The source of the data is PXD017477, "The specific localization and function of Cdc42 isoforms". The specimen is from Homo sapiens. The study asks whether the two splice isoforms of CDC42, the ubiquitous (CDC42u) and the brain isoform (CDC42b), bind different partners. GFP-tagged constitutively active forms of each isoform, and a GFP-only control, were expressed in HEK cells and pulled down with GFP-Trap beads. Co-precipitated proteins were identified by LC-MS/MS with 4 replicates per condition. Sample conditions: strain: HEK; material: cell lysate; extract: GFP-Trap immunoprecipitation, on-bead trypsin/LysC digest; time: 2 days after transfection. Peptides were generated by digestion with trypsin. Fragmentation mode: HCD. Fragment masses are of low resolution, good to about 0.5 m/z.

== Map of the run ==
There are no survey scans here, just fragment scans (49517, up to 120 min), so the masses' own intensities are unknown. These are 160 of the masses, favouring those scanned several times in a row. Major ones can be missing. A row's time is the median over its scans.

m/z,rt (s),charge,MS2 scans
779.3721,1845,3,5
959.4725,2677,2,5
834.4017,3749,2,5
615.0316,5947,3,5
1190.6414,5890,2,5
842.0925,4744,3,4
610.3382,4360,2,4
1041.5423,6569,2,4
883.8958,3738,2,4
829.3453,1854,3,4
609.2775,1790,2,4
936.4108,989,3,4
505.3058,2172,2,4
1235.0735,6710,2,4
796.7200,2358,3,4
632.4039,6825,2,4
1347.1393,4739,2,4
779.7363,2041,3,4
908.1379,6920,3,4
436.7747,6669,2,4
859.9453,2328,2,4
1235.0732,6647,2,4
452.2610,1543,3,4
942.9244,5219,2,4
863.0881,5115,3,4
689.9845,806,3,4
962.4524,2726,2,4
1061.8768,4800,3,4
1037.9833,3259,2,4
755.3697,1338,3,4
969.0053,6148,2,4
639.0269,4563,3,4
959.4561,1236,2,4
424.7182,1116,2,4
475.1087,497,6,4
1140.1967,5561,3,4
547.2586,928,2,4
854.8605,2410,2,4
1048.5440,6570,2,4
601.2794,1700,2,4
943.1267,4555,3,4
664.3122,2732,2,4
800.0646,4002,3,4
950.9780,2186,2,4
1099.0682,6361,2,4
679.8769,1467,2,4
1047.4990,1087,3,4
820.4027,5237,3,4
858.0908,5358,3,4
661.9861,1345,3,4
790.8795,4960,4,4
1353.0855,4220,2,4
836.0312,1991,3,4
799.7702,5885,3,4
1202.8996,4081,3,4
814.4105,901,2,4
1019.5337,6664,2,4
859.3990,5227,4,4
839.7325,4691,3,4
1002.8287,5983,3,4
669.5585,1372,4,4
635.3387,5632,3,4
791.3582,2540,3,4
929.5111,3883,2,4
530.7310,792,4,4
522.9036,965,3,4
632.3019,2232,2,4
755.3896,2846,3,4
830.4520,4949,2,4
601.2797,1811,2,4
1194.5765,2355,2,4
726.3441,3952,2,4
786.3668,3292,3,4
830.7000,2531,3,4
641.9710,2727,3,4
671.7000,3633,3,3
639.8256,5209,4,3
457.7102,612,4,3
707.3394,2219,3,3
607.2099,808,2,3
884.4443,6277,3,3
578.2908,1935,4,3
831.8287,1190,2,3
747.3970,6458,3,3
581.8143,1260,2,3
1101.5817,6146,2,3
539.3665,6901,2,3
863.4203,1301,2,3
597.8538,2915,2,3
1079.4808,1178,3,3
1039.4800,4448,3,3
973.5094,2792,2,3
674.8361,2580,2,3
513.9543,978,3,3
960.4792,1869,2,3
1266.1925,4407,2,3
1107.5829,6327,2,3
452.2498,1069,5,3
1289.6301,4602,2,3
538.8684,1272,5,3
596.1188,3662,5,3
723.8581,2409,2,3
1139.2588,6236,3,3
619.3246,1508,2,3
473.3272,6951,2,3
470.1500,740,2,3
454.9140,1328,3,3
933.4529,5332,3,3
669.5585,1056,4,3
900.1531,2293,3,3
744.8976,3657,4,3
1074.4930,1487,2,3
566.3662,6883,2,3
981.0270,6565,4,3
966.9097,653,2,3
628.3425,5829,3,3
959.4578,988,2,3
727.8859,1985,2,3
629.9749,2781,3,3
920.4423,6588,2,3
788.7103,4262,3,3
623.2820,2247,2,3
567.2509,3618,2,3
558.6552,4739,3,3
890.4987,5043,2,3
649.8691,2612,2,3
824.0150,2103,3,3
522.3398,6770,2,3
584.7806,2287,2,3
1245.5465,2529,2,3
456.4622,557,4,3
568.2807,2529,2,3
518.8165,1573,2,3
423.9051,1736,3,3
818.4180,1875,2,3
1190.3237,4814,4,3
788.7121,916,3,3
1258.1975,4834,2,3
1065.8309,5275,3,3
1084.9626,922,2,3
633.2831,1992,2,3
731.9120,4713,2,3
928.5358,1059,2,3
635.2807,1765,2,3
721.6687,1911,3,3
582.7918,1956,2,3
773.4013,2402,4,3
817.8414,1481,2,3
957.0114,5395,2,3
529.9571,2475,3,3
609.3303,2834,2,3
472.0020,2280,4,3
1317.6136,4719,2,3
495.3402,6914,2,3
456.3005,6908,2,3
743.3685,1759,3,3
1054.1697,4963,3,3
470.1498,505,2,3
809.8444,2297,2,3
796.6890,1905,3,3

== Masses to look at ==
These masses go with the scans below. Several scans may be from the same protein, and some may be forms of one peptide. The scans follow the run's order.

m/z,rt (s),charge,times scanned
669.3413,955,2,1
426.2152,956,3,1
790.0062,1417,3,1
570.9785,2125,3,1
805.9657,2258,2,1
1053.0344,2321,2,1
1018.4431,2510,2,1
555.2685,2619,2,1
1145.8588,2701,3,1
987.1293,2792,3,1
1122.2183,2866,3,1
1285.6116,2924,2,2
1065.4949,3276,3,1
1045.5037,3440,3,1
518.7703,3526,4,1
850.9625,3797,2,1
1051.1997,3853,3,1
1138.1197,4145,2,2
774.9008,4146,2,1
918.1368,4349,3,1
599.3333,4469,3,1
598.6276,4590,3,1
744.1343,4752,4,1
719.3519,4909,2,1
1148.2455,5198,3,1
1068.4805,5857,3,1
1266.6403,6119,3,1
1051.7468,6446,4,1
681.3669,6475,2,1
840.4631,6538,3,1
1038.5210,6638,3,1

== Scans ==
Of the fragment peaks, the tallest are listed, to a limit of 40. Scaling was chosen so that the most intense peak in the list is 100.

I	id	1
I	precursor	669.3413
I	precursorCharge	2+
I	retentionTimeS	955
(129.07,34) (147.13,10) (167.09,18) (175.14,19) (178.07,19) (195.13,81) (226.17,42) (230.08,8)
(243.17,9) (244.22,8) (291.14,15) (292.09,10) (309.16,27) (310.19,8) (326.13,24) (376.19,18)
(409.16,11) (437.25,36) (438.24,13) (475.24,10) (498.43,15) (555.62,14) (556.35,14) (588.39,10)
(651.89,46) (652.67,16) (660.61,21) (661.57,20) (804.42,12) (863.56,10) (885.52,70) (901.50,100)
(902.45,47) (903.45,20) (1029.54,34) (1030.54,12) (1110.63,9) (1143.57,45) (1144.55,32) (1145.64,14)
Annotation:
167.09	a2
175.14	y1
178.07	b2-NH3
195.13	b2
291.14	b3-H2O
309.16	b3
376.19	y4
409.16	a4
437.25	b4
438.24	b4 13C
475.24	y5
588.39	y6
660.61	precursor-H2O++
804.42	y8
863.56	b8
901.50	y9
902.45	y9 13C
1029.54	y10
1030.54	y10 13C
1143.57	y11
1144.55	y11 13C
ID: GHNQPCLLVGSGR (strong)
Source protein: Multifunctional protein CAD (CAD, P27708)

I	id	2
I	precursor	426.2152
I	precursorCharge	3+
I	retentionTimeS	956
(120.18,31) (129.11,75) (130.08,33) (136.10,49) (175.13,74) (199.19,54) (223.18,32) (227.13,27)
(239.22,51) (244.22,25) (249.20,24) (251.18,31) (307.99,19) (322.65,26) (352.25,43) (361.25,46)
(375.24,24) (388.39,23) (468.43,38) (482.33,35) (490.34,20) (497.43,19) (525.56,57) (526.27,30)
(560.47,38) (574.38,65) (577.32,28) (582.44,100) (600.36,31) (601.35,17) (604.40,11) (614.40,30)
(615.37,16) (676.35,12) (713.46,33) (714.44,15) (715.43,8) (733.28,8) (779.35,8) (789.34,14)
Annotation:
175.13	y1
199.19	a2
227.13	b2
375.24	y3
468.43	y8++
490.34	y4
525.56	y9++
582.44	y10++
779.35	y7
ID: LLDRDACDTVR (strong)
Source protein: Hsp70-binding protein 1 (HSPBP1, Q9NZL4)

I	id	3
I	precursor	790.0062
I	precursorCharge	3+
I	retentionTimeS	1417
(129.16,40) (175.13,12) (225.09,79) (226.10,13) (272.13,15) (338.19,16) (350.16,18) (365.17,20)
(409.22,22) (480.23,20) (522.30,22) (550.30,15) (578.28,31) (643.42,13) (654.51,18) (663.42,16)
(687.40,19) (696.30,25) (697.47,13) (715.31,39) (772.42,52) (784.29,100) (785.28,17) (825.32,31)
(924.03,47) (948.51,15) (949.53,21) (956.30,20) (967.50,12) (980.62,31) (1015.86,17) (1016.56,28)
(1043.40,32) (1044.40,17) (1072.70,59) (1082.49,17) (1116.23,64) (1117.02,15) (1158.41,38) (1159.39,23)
Annotation:
175.13	y1
225.09	b2
338.19	b3
365.17	y3
409.22	b4
480.23	y4
522.30	b5
654.51	b13-H2O++
663.42	b13++
696.30	y6
697.47	y6 13C
715.31	y20+++
772.42	b15++
784.29	precursor-H2O+++
825.32	y7
924.03	y17++
949.53	b10-H2O
956.30	y8
967.50	b10
980.62	y18++
1015.86	y19++
1043.40	y9
1044.40	y9 13C
1072.70	y20++
1082.49	b11
1116.23	y21++
1158.41	y10
1159.39	y10 13C
ID: HSLALGSATEDKDSMETDDCSR (strong)
Source protein: Nucleoporin NUP188 (NUP188, Q5SRE5)

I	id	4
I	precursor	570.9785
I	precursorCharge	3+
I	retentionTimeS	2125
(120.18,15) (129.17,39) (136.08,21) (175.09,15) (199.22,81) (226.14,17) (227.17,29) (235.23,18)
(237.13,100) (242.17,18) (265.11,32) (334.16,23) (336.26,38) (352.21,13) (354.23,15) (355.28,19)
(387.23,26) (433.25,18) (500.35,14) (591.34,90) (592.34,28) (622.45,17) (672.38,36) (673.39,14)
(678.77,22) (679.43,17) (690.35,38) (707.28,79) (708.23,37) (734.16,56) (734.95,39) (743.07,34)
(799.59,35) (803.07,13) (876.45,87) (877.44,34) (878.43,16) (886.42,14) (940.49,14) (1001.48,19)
Annotation:
129.17	y1-H2O
199.22	a2
227.17	b2
355.28	b3
387.23	y3
500.35	y4
622.45	y11++
672.38	y6
673.39	y6 13C
678.77	y12++
743.07	y13++
799.59	y14++
886.42	y8
940.49	b8
1001.48	y9
ID: ILQINKDDVTALHCK (strong)
Source protein: Signal recognition particle subunit SRP72 (SRP72, O76094)

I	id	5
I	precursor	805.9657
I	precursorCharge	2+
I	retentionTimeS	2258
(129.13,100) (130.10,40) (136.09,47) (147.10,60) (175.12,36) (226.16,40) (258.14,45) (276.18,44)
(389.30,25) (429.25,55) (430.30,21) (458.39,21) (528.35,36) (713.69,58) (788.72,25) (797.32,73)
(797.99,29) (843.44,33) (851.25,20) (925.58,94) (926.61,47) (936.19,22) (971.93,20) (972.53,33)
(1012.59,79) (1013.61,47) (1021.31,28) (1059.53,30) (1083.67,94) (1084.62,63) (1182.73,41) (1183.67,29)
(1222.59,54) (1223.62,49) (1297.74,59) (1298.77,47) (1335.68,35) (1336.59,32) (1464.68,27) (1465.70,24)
Annotation:
175.12	y1
429.25	b4
430.30	b4 13C
458.39	y4
528.35	b5
713.69	y13++
797.32	precursor-H2O++
925.58	y8
926.61	y8 13C
1012.59	y9
1013.61	y9 13C
1083.67	y10
1084.62	y10 13C
1182.73	y11
1183.67	y11 13C
1297.74	y12
1298.77	y12 13C
ID: ANKDVASPLKELGLR (very strong)
Source protein: Nucleoporin NUP188 (NUP188, Q5SRE5)

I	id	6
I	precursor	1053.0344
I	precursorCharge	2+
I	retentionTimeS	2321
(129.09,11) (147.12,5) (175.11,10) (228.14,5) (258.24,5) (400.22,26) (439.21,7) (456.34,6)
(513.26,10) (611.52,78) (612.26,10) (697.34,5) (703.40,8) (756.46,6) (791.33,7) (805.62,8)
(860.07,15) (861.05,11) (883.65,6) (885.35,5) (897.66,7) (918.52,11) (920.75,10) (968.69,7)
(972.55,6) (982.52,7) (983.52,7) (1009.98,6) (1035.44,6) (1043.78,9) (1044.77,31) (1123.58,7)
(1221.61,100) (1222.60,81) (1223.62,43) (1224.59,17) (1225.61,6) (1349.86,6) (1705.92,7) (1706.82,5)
Annotation:
129.09	a1
400.22	b3
439.21	y4-NH3
456.34	y4
513.26	b4
697.34	b6
885.35	y8
897.66	b8
982.52	y9
1043.78	precursor-H2O++
1123.58	b10
1349.86	b12
1705.92	y16
1706.82	y16 13C
ID: RQDLPSSLPEPETQAPPRS (strong)
Source protein: Protein phosphatase 1F (PPM1F, P49593)

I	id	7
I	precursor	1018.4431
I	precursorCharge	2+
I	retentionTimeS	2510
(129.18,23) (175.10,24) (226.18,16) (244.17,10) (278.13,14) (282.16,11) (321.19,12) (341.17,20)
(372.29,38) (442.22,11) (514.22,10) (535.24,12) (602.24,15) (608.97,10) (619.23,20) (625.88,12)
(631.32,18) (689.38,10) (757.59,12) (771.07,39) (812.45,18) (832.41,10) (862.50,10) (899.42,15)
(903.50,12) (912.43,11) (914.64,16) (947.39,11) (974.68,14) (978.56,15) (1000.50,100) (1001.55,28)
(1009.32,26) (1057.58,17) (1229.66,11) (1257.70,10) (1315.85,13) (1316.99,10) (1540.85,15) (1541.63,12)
Annotation:
129.18	y1-H2O
278.13	b3
372.29	y3
535.24	y4
631.32	y5-H2O
771.07	y13++
812.45	y6
899.42	y7
914.64	y16-H2O++
1000.50	y8
1001.55	y8 13C
1009.32	precursor-H2O++
1315.85	y11
1316.99	y11 13C
1540.85	y13
ID: SCSMSPQDTVTSYNYPQK (strong)
Source protein: UDP-N-acetylglucosamine transferase subunit ALG13 (ALG13, Q9NP73)

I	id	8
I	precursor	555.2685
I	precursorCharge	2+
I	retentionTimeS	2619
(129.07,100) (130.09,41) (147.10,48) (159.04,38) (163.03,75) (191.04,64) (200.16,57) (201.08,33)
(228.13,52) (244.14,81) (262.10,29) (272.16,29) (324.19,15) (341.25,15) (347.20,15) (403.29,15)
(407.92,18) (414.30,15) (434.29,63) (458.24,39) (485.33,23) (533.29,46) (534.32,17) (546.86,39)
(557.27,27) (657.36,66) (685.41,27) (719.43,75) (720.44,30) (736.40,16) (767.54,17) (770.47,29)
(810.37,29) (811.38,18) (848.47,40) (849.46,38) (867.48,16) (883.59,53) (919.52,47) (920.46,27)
Annotation:
129.07	y1-H2O
147.10	y1
159.04	W immonium
163.03	a2
191.04	b2
244.14	b3-H2O
262.10	b3
347.20	y3
434.29	y4
533.29	y5
534.32	y5 13C
719.43	y6
720.44	y6 13C
848.47	y7
919.52	y8
920.46	y8 13C
ID: SCAEWVSLSK (strong)
Source protein: ATP synthase peripheral stalk subunit d, mitochondrial (ATP5PD, O75947)

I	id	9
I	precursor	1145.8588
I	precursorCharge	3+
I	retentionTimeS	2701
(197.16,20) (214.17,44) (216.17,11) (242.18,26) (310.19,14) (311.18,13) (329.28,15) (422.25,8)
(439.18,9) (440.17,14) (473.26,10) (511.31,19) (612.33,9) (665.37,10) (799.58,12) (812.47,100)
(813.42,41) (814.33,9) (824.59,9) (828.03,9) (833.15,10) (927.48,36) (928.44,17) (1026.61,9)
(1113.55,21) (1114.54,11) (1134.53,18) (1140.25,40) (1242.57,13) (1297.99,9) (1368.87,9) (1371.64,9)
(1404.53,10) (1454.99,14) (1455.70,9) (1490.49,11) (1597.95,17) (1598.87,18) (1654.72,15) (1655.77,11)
Annotation:
214.17	a2
242.18	b2
310.19	y2
329.28	b3
439.18	b4-H2O
440.17	b4-NH3
473.26	y3
511.31	b5-NH3
612.33	b6-NH3
799.58	y13++
812.47	y6
828.03	y14++
833.15	b17-H2O++
927.48	y7
928.44	y7 13C
1026.61	y8
1113.55	y9
1114.54	y9 13C
1140.25	precursor-H2O+++
1242.57	y10
1297.99	y23++
1368.87	y25++
1371.64	y11
1404.53	y26++
1454.99	y27++
1490.49	y28++
1597.95	y30++
1654.72	y14
1655.77	y14 13C
ID: QLSQATAAATNHTTDNGVGPEEESVDPNQYYK (very strong)
Source protein: Lysine--tRNA ligase (KARS1, Q15046)

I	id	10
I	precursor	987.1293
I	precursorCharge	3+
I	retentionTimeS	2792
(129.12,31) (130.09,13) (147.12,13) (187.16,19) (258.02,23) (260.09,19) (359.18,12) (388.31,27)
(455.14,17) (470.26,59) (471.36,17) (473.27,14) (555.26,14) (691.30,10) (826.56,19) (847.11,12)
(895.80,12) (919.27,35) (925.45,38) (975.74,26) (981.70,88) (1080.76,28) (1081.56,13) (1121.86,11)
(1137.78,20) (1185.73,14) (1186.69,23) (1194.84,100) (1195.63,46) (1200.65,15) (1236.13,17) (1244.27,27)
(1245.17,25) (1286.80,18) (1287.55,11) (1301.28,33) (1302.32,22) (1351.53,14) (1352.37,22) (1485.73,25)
Annotation:
129.12	y1-H2O
147.12	y1
187.16	b2
258.02	b3
260.09	y2
359.18	b4
388.31	y3
455.14	b5-H2O
473.27	b5
555.26	b6-NH3
691.30	y6
919.27	y15++
925.45	y23+++
1080.76	y17++
1137.78	y18++
1185.73	y19-H2O++
1194.84	y19++
1244.27	y20++
1286.80	b22++
1301.28	y21++
1351.53	y22++
ID: ADATNVNNWHWTERDASNWSTDKLK (very strong)
Source protein: Activator of 90 kDa heat shock protein ATPase homolog 1 (AHSA1, O95433)

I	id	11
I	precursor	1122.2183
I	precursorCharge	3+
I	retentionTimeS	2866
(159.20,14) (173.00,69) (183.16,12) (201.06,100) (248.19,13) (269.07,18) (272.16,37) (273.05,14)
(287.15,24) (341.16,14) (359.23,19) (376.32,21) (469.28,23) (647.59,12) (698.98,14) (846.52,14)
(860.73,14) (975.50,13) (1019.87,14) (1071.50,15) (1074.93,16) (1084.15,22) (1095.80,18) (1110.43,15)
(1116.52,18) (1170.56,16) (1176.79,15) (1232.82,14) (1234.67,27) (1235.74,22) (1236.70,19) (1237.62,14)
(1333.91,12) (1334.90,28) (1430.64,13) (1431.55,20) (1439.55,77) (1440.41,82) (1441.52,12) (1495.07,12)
Annotation:
173.00	a2
183.16	b2-H2O
201.06	b2
248.19	y2
272.16	b3
341.16	b4-H2O
359.23	b4
376.32	y3
469.28	b5-H2O
647.59	y6
846.52	y8
860.73	y24+++
1019.87	y19++
1236.70	y12
1237.62	y12 13C
1439.55	y27++
ID: TVASQPISTQTLVEGENDEQSSTDQASAIKTK as its M+1 isotope (moderate); else TVASQPISTQTLVEGENDEQ(+0.98)SSTDQASAIKTK (very weak)
Deamidation and a 13C precursor both add about 1 Da.
Source protein: E3 ubiquitin-protein ligase UBR4 (UBR4, Q5T4S7), if the peptide is right

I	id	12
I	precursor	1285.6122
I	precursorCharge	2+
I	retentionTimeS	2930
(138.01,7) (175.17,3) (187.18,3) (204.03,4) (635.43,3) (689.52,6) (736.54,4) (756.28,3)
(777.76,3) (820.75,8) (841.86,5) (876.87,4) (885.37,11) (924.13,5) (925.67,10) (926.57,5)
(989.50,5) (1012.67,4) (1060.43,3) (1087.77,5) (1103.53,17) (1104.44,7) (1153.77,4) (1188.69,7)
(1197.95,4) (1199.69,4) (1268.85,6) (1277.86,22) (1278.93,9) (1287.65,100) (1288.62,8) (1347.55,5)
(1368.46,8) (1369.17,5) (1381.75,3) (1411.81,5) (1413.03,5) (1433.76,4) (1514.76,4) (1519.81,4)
Annotation: no assignments
ID: no confident match

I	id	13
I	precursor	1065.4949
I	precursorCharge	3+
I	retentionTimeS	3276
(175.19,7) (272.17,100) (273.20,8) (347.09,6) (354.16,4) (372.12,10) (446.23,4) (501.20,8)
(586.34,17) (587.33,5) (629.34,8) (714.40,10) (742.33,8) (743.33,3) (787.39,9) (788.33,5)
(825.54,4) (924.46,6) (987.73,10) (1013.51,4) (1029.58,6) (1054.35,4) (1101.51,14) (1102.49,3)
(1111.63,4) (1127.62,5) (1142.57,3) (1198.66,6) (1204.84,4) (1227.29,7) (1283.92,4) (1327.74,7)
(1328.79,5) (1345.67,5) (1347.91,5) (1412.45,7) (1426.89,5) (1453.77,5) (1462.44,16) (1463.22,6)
Annotation:
175.19	y1
272.17	y2
354.16	b3-H2O
372.12	b3
501.20	b4
629.34	b5
714.40	a6
742.33	b6
743.33	b6 13C
924.46	b8-H2O
987.73	y26+++
1013.51	b9
1142.57	b10
1227.29	y22++
1347.91	y24++
1412.45	y25++
1462.44	b26++
ID: AYHEQLTVAEITNACFEPANQM[+15.9949]VKCDPR (strong)
Source protein: Tubulin alpha-1C chain (TUBA1C, Q9BQE3)

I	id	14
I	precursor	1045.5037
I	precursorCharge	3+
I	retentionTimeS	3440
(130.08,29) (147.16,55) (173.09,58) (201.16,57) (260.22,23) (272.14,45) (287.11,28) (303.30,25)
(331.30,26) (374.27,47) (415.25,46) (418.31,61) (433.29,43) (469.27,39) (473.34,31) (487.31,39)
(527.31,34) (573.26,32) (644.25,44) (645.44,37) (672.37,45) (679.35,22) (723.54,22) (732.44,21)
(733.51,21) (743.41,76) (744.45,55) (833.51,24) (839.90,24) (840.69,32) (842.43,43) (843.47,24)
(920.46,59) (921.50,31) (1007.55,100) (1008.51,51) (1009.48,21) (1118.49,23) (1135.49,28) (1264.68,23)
Annotation:
130.08	y1-NH3
147.16	y1
173.09	a2
201.16	b2
260.22	y2
272.14	b3
331.30	y3
418.31	y4
469.27	b5-H2O
487.31	b5
679.35	b7-H2O
732.44	y7
833.51	y8
840.69	y16++
920.46	y9
921.50	y9 13C
1007.55	y10
1008.51	y10 13C
1118.49	y11-NH3
1135.49	y11
1264.68	y12
ID: TVASQPISTQTLVEGENDEQSSTDQASAIK (strong)
Source protein: E3 ubiquitin-protein ligase UBR4 (UBR4, Q5T4S7)

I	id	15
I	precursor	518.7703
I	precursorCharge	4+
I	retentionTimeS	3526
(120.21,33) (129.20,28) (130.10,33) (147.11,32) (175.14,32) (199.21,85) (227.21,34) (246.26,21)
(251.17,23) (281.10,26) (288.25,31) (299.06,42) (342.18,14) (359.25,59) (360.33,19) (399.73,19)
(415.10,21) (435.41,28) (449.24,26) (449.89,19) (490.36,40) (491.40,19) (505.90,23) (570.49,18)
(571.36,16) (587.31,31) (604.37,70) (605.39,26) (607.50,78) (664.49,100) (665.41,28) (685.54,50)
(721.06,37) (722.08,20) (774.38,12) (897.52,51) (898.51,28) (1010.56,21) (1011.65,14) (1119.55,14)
Annotation:
175.14	y1
251.17	b2
288.25	y2
342.18	y3-NH3
359.25	y3
360.33	y3 13C
399.73	b6++
449.24	b7++
490.36	y4
505.90	b8++
570.49	b9++
587.31	y5-NH3
604.37	y5
605.39	y5 13C
685.54	b11++
897.52	b7
898.51	b7 13C
1010.56	b8
1011.65	b8 13C
ID: IHLRDYVIEDDVNMAIR (very strong)
Source protein: DNA replication licensing factor MCM2 (MCM2, P49736)

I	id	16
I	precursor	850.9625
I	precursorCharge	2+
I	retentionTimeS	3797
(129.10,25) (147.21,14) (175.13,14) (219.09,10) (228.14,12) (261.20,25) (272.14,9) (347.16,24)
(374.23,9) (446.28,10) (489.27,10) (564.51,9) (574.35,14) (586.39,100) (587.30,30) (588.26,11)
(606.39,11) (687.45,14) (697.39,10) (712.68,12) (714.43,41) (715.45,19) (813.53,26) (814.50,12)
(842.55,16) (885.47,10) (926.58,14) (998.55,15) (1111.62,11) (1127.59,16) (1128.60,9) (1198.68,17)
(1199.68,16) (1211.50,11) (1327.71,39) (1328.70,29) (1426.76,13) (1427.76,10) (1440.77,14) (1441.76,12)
Annotation:
129.10	y1-H2O
147.21	y1
261.20	y2
272.14	b3
374.23	y3
574.35	y5
885.47	b8
926.58	y8-H2O
998.55	b9
1127.59	b10
1128.60	b10 13C
1198.68	b11
1199.68	b11 13C
1327.71	b12
1328.70	b12 13C
1440.77	b13
1441.76	b13 13C
ID: SALRELSQIEAELNK (very strong)
Source protein: Nucleoporin NUP188 (NUP188, Q5SRE5)

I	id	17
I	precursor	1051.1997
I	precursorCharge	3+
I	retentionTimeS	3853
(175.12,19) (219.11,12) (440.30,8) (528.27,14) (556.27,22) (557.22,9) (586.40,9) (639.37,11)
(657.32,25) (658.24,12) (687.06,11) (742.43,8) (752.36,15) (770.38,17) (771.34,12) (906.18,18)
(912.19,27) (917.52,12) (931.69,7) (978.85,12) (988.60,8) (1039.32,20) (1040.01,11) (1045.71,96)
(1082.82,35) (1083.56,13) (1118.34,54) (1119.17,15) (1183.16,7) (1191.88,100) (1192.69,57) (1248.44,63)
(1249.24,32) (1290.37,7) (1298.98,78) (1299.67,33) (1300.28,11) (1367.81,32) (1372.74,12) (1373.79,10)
Annotation:
175.12	y1
219.11	b2
528.27	a5
556.27	b5
557.22	b5 13C
586.40	b11-H2O++ or y16-H2O+++
639.37	b6-H2O
657.32	b6
658.24	b6 13C
742.43	a7
752.36	b7-H2O
770.38	b7
912.19	b26+++ or y25+++
917.52	b8
931.69	y17++
978.85	y27+++
988.60	b9
1039.32	y19++
1082.82	y20++
1118.34	y21++
1191.88	y22++
1248.44	y23++
1298.98	y24++
1367.81	b26++
ID: FAAEHTIFASNTSSLQITSIANATTRQDR (strong)
Source protein: Hydroxyacyl-coenzyme A dehydrogenase, mitochondrial (HADH, Q16836)

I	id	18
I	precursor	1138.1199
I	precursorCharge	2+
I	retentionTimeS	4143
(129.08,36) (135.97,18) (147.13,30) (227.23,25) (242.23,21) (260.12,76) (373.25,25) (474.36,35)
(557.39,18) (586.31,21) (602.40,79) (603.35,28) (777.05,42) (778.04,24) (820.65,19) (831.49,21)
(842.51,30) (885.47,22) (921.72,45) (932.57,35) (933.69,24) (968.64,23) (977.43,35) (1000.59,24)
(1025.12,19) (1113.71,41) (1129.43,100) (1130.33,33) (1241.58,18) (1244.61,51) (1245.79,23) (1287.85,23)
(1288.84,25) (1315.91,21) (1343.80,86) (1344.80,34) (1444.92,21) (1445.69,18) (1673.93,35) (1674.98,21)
Annotation:
129.08	y1-H2O
147.13	y1
227.23	b2
242.23	y2-H2O
260.12	y2
373.25	y3
474.36	y4
557.39	b11++
602.40	y6
603.35	y6 13C
831.49	y8
842.51	b8
885.47	a9
932.57	y9
933.69	y9 13C
968.64	y19++
1000.59	b10
1025.12	y20++
1113.71	b11
1129.43	precursor-H2O++
1244.61	b12
1245.79	b12 13C
1343.80	b13
1344.80	b13 13C
1444.92	b14
1673.93	b16
1674.98	b16 13C
ID: ILLSSGRDASLMVTNDGATILK (very strong)
Source protein: T-complex protein 1 subunit beta (CCT2, P78371)

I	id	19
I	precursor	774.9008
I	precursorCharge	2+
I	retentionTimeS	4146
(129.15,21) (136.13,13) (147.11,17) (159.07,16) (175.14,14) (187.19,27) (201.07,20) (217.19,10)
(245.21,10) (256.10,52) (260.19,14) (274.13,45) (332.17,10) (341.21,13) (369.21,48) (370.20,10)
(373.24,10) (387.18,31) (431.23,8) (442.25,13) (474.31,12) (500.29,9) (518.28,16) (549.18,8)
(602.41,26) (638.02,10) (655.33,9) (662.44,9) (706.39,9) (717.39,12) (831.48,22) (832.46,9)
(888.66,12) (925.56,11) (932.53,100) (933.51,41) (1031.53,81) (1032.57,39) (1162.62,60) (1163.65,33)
Relative to scan 18, this peptide measures about 726.44 Da lighter. Shared peaks include that scan's y1, y2, y3, y4, y6, y8 and y9. Moved by the same mass: scan 18's b10 to 274.13 (b3 here), b11 to 387.18 (b4 here), b12 to 518.28 (b5 here).
Annotation:
129.15	y1-H2O
147.11	y1
159.07	a2
187.19	b2
256.10	b3-H2O
260.19	y2
274.13	b3
369.21	b4-H2O
370.20	b4-H2O 13C
373.24	y3
387.18	b4
474.31	y4
500.29	b5-H2O
518.28	b5
602.41	y6
717.39	y7
831.48	y8
932.53	y9
933.51	y9 13C
1031.53	y10
1032.57	y10 13C
1162.62	y11
1163.65	y11 13C
ID: DASLMVTNDGATILK (very strong)
Source protein: T-complex protein 1 subunit beta (CCT2, P78371)

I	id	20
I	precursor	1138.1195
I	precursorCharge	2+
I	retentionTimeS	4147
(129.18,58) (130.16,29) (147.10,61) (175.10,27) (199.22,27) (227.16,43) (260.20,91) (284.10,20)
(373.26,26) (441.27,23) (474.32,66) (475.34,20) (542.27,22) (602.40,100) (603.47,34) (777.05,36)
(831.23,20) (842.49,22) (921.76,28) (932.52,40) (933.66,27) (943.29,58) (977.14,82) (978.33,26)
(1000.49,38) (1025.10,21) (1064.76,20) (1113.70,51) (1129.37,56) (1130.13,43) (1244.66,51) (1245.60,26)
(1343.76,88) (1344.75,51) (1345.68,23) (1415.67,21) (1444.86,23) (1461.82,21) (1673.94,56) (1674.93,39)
Same precursor as scan 18 and at about the same time. Shared peaks include that scan's b16, y1, y2, y3, y4, y6, y9 and y20++.
Annotation:
129.18	y1-H2O
147.10	y1
199.22	a2
227.16	b2
260.20	y2
373.26	y3
474.32	y4
475.34	y4 13C
602.40	y6
603.47	y6 13C
842.49	b8
932.52	y9
933.66	y9 13C
1000.49	b10
1025.10	y20++
1113.70	b11
1129.37	precursor-H2O++
1244.66	b12
1245.60	b12 13C
1343.76	b13
1344.75	b13 13C
1415.67	y14-H2O
1444.86	b14
1673.94	b16
1674.93	b16 13C
ID: ILLSSGRDASLMVTNDGATILK (very strong)
Source protein: T-complex protein 1 subunit beta (CCT2, P78371)

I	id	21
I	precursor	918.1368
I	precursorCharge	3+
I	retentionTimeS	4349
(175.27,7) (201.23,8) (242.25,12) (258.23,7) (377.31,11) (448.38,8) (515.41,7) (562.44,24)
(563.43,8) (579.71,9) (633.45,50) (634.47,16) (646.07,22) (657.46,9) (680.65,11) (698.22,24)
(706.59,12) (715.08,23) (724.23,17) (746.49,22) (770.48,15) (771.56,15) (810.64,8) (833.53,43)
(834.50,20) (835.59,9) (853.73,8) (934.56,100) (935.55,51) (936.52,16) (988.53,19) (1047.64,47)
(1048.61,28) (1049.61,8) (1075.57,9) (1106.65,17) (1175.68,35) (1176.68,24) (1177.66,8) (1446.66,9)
Compared with scan 17, this peptide measures about 399.19 Da lighter. The peaks in common include scan 17's b6, b7, b9 and y1.
Annotation:
175.27	y1
258.23	y2-H2O
377.31	y3
448.38	y4
515.41	y10-H2O++
562.44	y5
563.43	y5 13C
633.45	y6
634.47	y6 13C
646.07	b12++
657.46	b6
746.49	y7
770.48	b7
833.53	y8
834.50	y8 13C
853.73	b16++
934.56	y9
935.55	y9 13C
988.53	b9
1047.64	y10
1075.57	b10
1175.68	y11
1176.68	y11 13C
1446.66	b14-H2O
ID: FAAEHTIFASNTSSLQITSIANATTR (very strong)
Source protein: Hydroxyacyl-coenzyme A dehydrogenase, mitochondrial (HADH, Q16836)

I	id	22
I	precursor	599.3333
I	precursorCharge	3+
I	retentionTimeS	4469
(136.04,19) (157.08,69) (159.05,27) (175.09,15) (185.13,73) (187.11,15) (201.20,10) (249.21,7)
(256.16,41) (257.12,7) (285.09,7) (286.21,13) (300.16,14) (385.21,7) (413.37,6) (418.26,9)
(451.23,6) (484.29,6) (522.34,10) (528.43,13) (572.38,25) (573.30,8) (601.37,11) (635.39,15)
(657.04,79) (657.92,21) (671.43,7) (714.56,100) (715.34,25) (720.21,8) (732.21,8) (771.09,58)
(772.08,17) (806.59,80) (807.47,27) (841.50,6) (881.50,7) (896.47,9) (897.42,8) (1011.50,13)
Annotation:
157.08	a2 or y1-H2O
159.05	W immonium
175.09	y1
185.13	b2
256.16	b3
418.26	y3
484.29	b5
528.43	y9++
657.04	y12++
714.56	y13++
771.09	y14++
806.59	y15++
ID: ALALDLGSPAALREWGR (strong)
Source protein: Rho guanine nucleotide exchange factor 40 (ARHGEF40, Q8TER5)

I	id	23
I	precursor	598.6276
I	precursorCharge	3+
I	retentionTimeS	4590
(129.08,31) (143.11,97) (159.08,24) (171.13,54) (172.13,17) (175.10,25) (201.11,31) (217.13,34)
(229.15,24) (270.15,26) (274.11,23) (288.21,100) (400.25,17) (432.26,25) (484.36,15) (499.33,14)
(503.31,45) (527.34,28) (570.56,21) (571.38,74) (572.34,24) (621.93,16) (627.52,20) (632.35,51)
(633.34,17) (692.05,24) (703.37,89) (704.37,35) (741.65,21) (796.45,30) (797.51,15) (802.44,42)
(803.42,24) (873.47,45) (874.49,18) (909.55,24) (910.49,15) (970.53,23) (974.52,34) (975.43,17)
Annotation:
143.11	a2
159.08	W immonium
171.13	b2
175.10	y1
229.15	y2-NH3
274.11	b3
432.26	y3
503.31	y4
632.35	y5
633.34	y5 13C
703.37	y6
704.37	y6 13C
802.44	y7
803.42	y7 13C
873.47	y8
874.49	y8 13C
974.52	y9
975.43	y9 13C
ID: AVCMLSNTTAVAEAWAR (strong)
Source protein: Tubulin alpha-1C chain (TUBA1C, Q9BQE3)

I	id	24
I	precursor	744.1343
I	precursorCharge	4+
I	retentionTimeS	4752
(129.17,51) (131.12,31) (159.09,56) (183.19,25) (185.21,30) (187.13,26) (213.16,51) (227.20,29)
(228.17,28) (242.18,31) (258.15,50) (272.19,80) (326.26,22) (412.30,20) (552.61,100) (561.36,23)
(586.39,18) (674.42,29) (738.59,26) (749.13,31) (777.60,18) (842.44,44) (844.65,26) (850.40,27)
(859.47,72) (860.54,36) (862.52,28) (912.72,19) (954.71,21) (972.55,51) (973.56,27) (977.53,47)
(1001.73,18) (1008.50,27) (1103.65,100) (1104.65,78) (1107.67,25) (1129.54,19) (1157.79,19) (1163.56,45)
Annotation:
129.17	y1-H2O
131.12	a2
159.09	b2
561.36	y5
674.42	y6
738.59	y20+++
749.13	y14++
842.44	y23+++ or y8-NH3
859.47	y8
860.54	y8 13C
862.52	y16++
972.55	y9
973.56	y9 13C
1001.73	b19++
1157.79	y21++
ID: ASSTCPLTFENVKVPEANILGQIGHGYK (strong)
Source protein: Short/branched chain specific acyl-CoA dehydrogenase, mitochondrial (ACADSB, P45954)

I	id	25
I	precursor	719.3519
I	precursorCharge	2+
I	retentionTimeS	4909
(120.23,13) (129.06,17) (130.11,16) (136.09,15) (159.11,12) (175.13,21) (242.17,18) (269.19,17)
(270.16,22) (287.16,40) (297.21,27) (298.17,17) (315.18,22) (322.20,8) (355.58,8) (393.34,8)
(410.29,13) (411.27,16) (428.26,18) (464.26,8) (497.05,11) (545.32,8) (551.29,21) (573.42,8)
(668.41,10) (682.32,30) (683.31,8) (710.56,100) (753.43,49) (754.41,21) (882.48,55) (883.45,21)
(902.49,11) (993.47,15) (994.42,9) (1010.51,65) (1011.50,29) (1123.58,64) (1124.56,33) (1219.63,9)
Annotation:
120.23	F immonium
159.11	W immonium
175.13	y1
287.16	a2
297.21	b2-H2O
315.18	b2
322.20	y2
393.34	y3
410.29	b3-H2O
411.27	b3-NH3
428.26	b3
464.26	y4
551.29	y5
668.41	b5-NH3
682.32	y6
683.31	y6 13C
710.56	precursor-H2O++
753.43	y7
754.41	y7 13C
882.48	y8
883.45	y8 13C
993.47	y9-NH3
994.42	y9-NH3 13C
1010.51	y9
1011.50	y9 13C
1123.58	y10
1124.56	y10 13C
ID: QWLQEAMSAAFR (very strong)
Source protein: Hsp70-binding protein 1 (HSPBP1, Q9NZL4)

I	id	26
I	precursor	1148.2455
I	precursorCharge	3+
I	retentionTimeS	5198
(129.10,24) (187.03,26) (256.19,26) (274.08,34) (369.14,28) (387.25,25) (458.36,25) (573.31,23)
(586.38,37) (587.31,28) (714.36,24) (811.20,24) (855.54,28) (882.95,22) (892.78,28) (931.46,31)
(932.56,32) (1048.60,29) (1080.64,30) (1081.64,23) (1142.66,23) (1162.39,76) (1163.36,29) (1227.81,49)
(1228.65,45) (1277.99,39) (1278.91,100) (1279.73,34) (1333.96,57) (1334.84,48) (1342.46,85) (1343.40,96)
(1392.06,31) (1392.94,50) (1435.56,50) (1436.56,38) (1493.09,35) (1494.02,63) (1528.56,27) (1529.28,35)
Annotation:
129.10	y1-H2O
187.03	b2
256.19	b3-H2O
274.08	b3
369.14	b4-H2O
387.25	b4
458.36	b5
573.31	b6
855.54	y9
892.78	y17++
1080.64	y11
1081.64	y11 13C
1162.39	y22++
1227.81	y23++
1277.99	y24++
1342.46	y25++ or b25++
1392.06	y26++
1435.56	y27++
1493.09	y28++
1528.56	y29++
ID: GESLADSVQTMSCYADVVVLRHPQPGAVELAAK as its M+1 isotope (strong)
Source protein: Multifunctional protein CAD (CAD, P27708)

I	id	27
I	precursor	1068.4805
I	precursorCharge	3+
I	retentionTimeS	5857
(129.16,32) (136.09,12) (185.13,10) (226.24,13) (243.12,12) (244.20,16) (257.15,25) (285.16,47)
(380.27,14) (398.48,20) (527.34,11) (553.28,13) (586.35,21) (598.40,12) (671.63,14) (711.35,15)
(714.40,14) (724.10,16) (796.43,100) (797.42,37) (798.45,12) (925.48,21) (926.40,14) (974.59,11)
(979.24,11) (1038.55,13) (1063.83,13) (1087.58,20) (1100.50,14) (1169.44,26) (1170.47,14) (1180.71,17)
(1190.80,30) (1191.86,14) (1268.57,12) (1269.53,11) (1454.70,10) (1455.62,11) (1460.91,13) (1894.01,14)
Annotation:
136.09	Y immonium
243.12	y3++
257.15	a2
285.16	b2
380.27	b3-H2O
527.34	b4
598.40	b5
711.35	b6
1169.44	y11
1170.47	y11 13C
1268.57	y12
1269.53	y12 13C
1454.70	y13
1455.62	y13 13C
ID: HFLEAIENNKYGWFWVCPGGGD[-18.0106]ICM[+15.9949]YR (very weak)
Source protein: Zinc finger CCCH domain-containing protein 15 (ZC3H15, Q8WU90), if the peptide is right

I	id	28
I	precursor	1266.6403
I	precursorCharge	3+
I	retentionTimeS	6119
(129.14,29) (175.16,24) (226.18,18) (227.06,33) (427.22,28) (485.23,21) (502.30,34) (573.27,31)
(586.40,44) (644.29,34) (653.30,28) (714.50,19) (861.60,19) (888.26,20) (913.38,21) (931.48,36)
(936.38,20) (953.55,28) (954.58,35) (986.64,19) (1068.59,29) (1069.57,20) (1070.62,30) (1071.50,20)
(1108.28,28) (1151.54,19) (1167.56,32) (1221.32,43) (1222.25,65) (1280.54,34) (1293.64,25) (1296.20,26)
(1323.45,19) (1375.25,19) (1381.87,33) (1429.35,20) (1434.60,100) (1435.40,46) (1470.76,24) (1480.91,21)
Annotation:
175.16	y1 or b2
861.60	y16++
931.48	b9
953.55	y9
1068.59	y10
1069.57	y10 13C
1108.28	y21++
1167.56	y11
1221.32	y23++
1280.54	y12
1381.87	y13
1434.60	y27++
1480.91	y14
ID: SSLPEFQAAPEAEPEPGEPLLQVTLVDCPGHASLIR (strong)
Source protein: Selenocysteine-specific elongation factor (EEFSEC, P57772)

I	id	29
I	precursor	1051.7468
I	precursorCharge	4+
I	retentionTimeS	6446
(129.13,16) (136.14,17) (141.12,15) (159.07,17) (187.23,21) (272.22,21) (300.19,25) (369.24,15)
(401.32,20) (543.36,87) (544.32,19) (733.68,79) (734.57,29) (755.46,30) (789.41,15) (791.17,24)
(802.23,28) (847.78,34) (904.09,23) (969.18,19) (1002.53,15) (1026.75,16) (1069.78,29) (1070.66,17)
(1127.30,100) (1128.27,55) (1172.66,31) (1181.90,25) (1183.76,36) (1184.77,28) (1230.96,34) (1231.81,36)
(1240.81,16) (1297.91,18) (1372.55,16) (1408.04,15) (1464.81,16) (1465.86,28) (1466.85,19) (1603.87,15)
Annotation:
159.07	W immonium
272.22	a2 or y5++
300.19	b2
401.32	b3
543.36	y5
544.32	y5 13C
733.68	y13++
755.46	y7
789.41	y21+++
791.17	y14++
847.78	y15++
904.09	y16++
1069.78	y19++
1127.30	y20++
1183.76	y21++
1230.96	y33+++
1297.91	y23++
1465.86	y13
1466.85	y13 13C
ID: LWTLSANDMEDDSMDLIDSDELLDPEDLKKPDPASLR as its M+1 isotope (very weak); else LWTLSAN(+0.98)DMEDDSMDLIDSDELLDPEDLKKPDPASLR (very weak)
Source protein: Anamorsin (CIAPIN1, Q6FI81), if the peptide is right

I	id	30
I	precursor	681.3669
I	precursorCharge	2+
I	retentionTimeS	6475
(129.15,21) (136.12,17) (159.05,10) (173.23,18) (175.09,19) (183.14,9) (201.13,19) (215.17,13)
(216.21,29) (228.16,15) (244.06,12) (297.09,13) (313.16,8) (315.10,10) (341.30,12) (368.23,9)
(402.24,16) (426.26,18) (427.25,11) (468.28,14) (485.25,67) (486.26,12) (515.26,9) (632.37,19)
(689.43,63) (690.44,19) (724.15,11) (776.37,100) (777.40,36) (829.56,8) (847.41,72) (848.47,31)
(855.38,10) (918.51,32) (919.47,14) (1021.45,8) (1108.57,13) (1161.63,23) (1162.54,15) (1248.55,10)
Annotation:
175.09	y1
228.16	b2
468.28	b4-NH3
485.25	b4
486.26	b4 13C
515.26	y5
689.43	y7
690.44	y7 13C
776.37	y8
777.40	y8 13C
829.56	b8-H2O
847.41	b8
848.47	b8 13C
ID: ARRTTSSSGVSPR (very strong)
Source protein: Isoform 2 of DDB1- and CUL4-associated factor 10 (DCAF10, Q5QP82-2)

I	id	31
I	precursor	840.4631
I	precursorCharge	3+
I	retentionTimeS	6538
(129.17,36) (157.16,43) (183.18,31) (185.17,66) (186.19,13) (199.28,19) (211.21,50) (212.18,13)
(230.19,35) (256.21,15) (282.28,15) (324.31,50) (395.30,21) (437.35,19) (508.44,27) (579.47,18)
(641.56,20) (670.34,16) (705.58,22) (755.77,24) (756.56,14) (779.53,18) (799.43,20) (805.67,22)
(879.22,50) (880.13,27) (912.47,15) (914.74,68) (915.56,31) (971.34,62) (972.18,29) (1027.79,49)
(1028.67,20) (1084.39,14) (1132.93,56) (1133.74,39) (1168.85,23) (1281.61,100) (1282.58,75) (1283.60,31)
Annotation:
157.16	a2
185.17	b2
256.21	b3
579.47	b6
641.56	y12++
670.34	y6
705.58	y13++
755.77	y14++ or y21+++
779.53	y22+++
799.43	y7
805.67	y15++
879.22	y16++
912.47	y8
914.74	y17++
971.34	y18++
1027.79	y19++
1084.39	y20++
1132.93	y21++
1281.61	y12
1282.58	y12 13C
ID: ALAPLLLAFVTKPNSALESCSFAR (strong)
Source protein: Ran GTPase-activating protein 1 (RANGAP1, P46060)

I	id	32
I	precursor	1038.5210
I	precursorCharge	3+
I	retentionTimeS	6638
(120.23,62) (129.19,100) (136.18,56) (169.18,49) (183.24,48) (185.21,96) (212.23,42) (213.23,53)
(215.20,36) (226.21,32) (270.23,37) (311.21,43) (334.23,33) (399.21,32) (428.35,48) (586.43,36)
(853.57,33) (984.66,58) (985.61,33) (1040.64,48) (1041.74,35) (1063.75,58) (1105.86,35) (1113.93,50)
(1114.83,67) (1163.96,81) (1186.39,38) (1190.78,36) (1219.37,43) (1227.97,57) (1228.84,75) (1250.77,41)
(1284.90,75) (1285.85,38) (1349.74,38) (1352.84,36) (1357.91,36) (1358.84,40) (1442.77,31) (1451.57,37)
Annotation: no assignments
ID: unassigned

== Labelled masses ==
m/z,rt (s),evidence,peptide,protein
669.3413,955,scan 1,GHNQPCLLVGSGR,CAD
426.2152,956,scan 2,LLDRDACDTVR,HSPBP1
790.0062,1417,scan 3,HSLALGSATEDKDSMETDDCSR,NUP188
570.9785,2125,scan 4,ILQINKDDVTALHCK,SRP72
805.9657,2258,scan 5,ANKDVASPLKELGLR,NUP188
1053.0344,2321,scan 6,RQDLPSSLPEPETQAPPRS,PPM1F
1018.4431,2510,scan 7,SCSMSPQDTVTSYNYPQK,ALG13
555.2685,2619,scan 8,SCAEWVSLSK,ATP5PD
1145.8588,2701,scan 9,QLSQATAAATNHTTDNGVGPEEESVDPNQYYK,KARS1
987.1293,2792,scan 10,ADATNVNNWHWTERDASNWSTDKLK,AHSA1
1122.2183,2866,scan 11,TVASQPISTQTLVEGENDEQSSTDQASAIKTK as its M+1 isotope (uncertain),"UBR4, if the peptide is right"
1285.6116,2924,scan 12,not assigned,-
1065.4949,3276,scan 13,AYHEQLTVAEITNACFEPANQM[+15.9949]VKCDPR,TUBA1C
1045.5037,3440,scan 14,TVASQPISTQTLVEGENDEQSSTDQASAIK,UBR4
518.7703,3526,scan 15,IHLRDYVIEDDVNMAIR,MCM2
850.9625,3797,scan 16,SALRELSQIEAELNK,NUP188
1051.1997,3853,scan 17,FAAEHTIFASNTSSLQITSIANATTRQDR,HADH
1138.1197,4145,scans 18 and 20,ILLSSGRDASLMVTNDGATILK,CCT2
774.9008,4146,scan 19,DASLMVTNDGATILK,CCT2
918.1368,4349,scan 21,FAAEHTIFASNTSSLQITSIANATTR,HADH
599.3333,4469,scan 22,ALALDLGSPAALREWGR,ARHGEF40
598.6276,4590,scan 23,AVCMLSNTTAVAEAWAR,TUBA1C
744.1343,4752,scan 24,ASSTCPLTFENVKVPEANILGQIGHGYK,ACADSB
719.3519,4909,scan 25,QWLQEAMSAAFR,HSPBP1
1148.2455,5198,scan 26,GESLADSVQTMSCYADVVVLRHPQPGAVELAAK as its M+1 isotope,CAD
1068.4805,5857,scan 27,HFLEAIENNKYGWFWVCPGGGD[-18.0106]ICM[+15.9949]YR (only a guess),"ZC3H15, if the peptide is right"
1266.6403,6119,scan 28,SSLPEFQAAPEAEPEPGEPLLQVTLVDCPGHASLIR,EEFSEC
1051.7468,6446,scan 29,LWTLSANDMEDDSMDLIDSDELLDPEDLKKPDPASLR as its M+1 isotope (only a guess),"CIAPIN1, if the peptide is right"
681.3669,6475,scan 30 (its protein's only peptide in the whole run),ARRTTSSSGVSPR,DCAF10 (rests on one peptide)
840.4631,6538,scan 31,ALAPLLLAFVTKPNSALESCSFAR,RANGAP1
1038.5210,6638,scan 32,not assigned,-

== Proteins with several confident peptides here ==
- Scans 1 and 26: 2 peptides of Multifunctional protein CAD (CAD, P27708). These scans cover residues 275-287 and 2004-2036 of its 2225 residues.
- Scans 2 and 25: 2 peptides of Hsp70-binding protein 1 (HSPBP1, Q9NZL4). These scans cover residues 73-84 and 195-205 of its 359 residues.
- Scans 3, 5 and 16: 3 peptides of Nucleoporin NUP188 (NUP188, Q5SRE5). These scans cover residues 24-38, 63-77 and 1251-1272 of its 1749 residues.
- Scans 13 and 23: 2 peptides of Tubulin alpha-1C chain (TUBA1C, Q9BQE3). These scans cover residues 281-308 and 374-390 of its 449 residues.
- Scans 17 and 21: 2 peptides of Hydroxyacyl-coenzyme A dehydrogenase, mitochondrial (HADH, Q16836). These scans cover residues 137-165 of its 314 residues.
- Scans 18, 19 and 20: 2 peptides of T-complex protein 1 subunit beta (CCT2, P78371). These scans cover residues 51-72 of its 535 residues.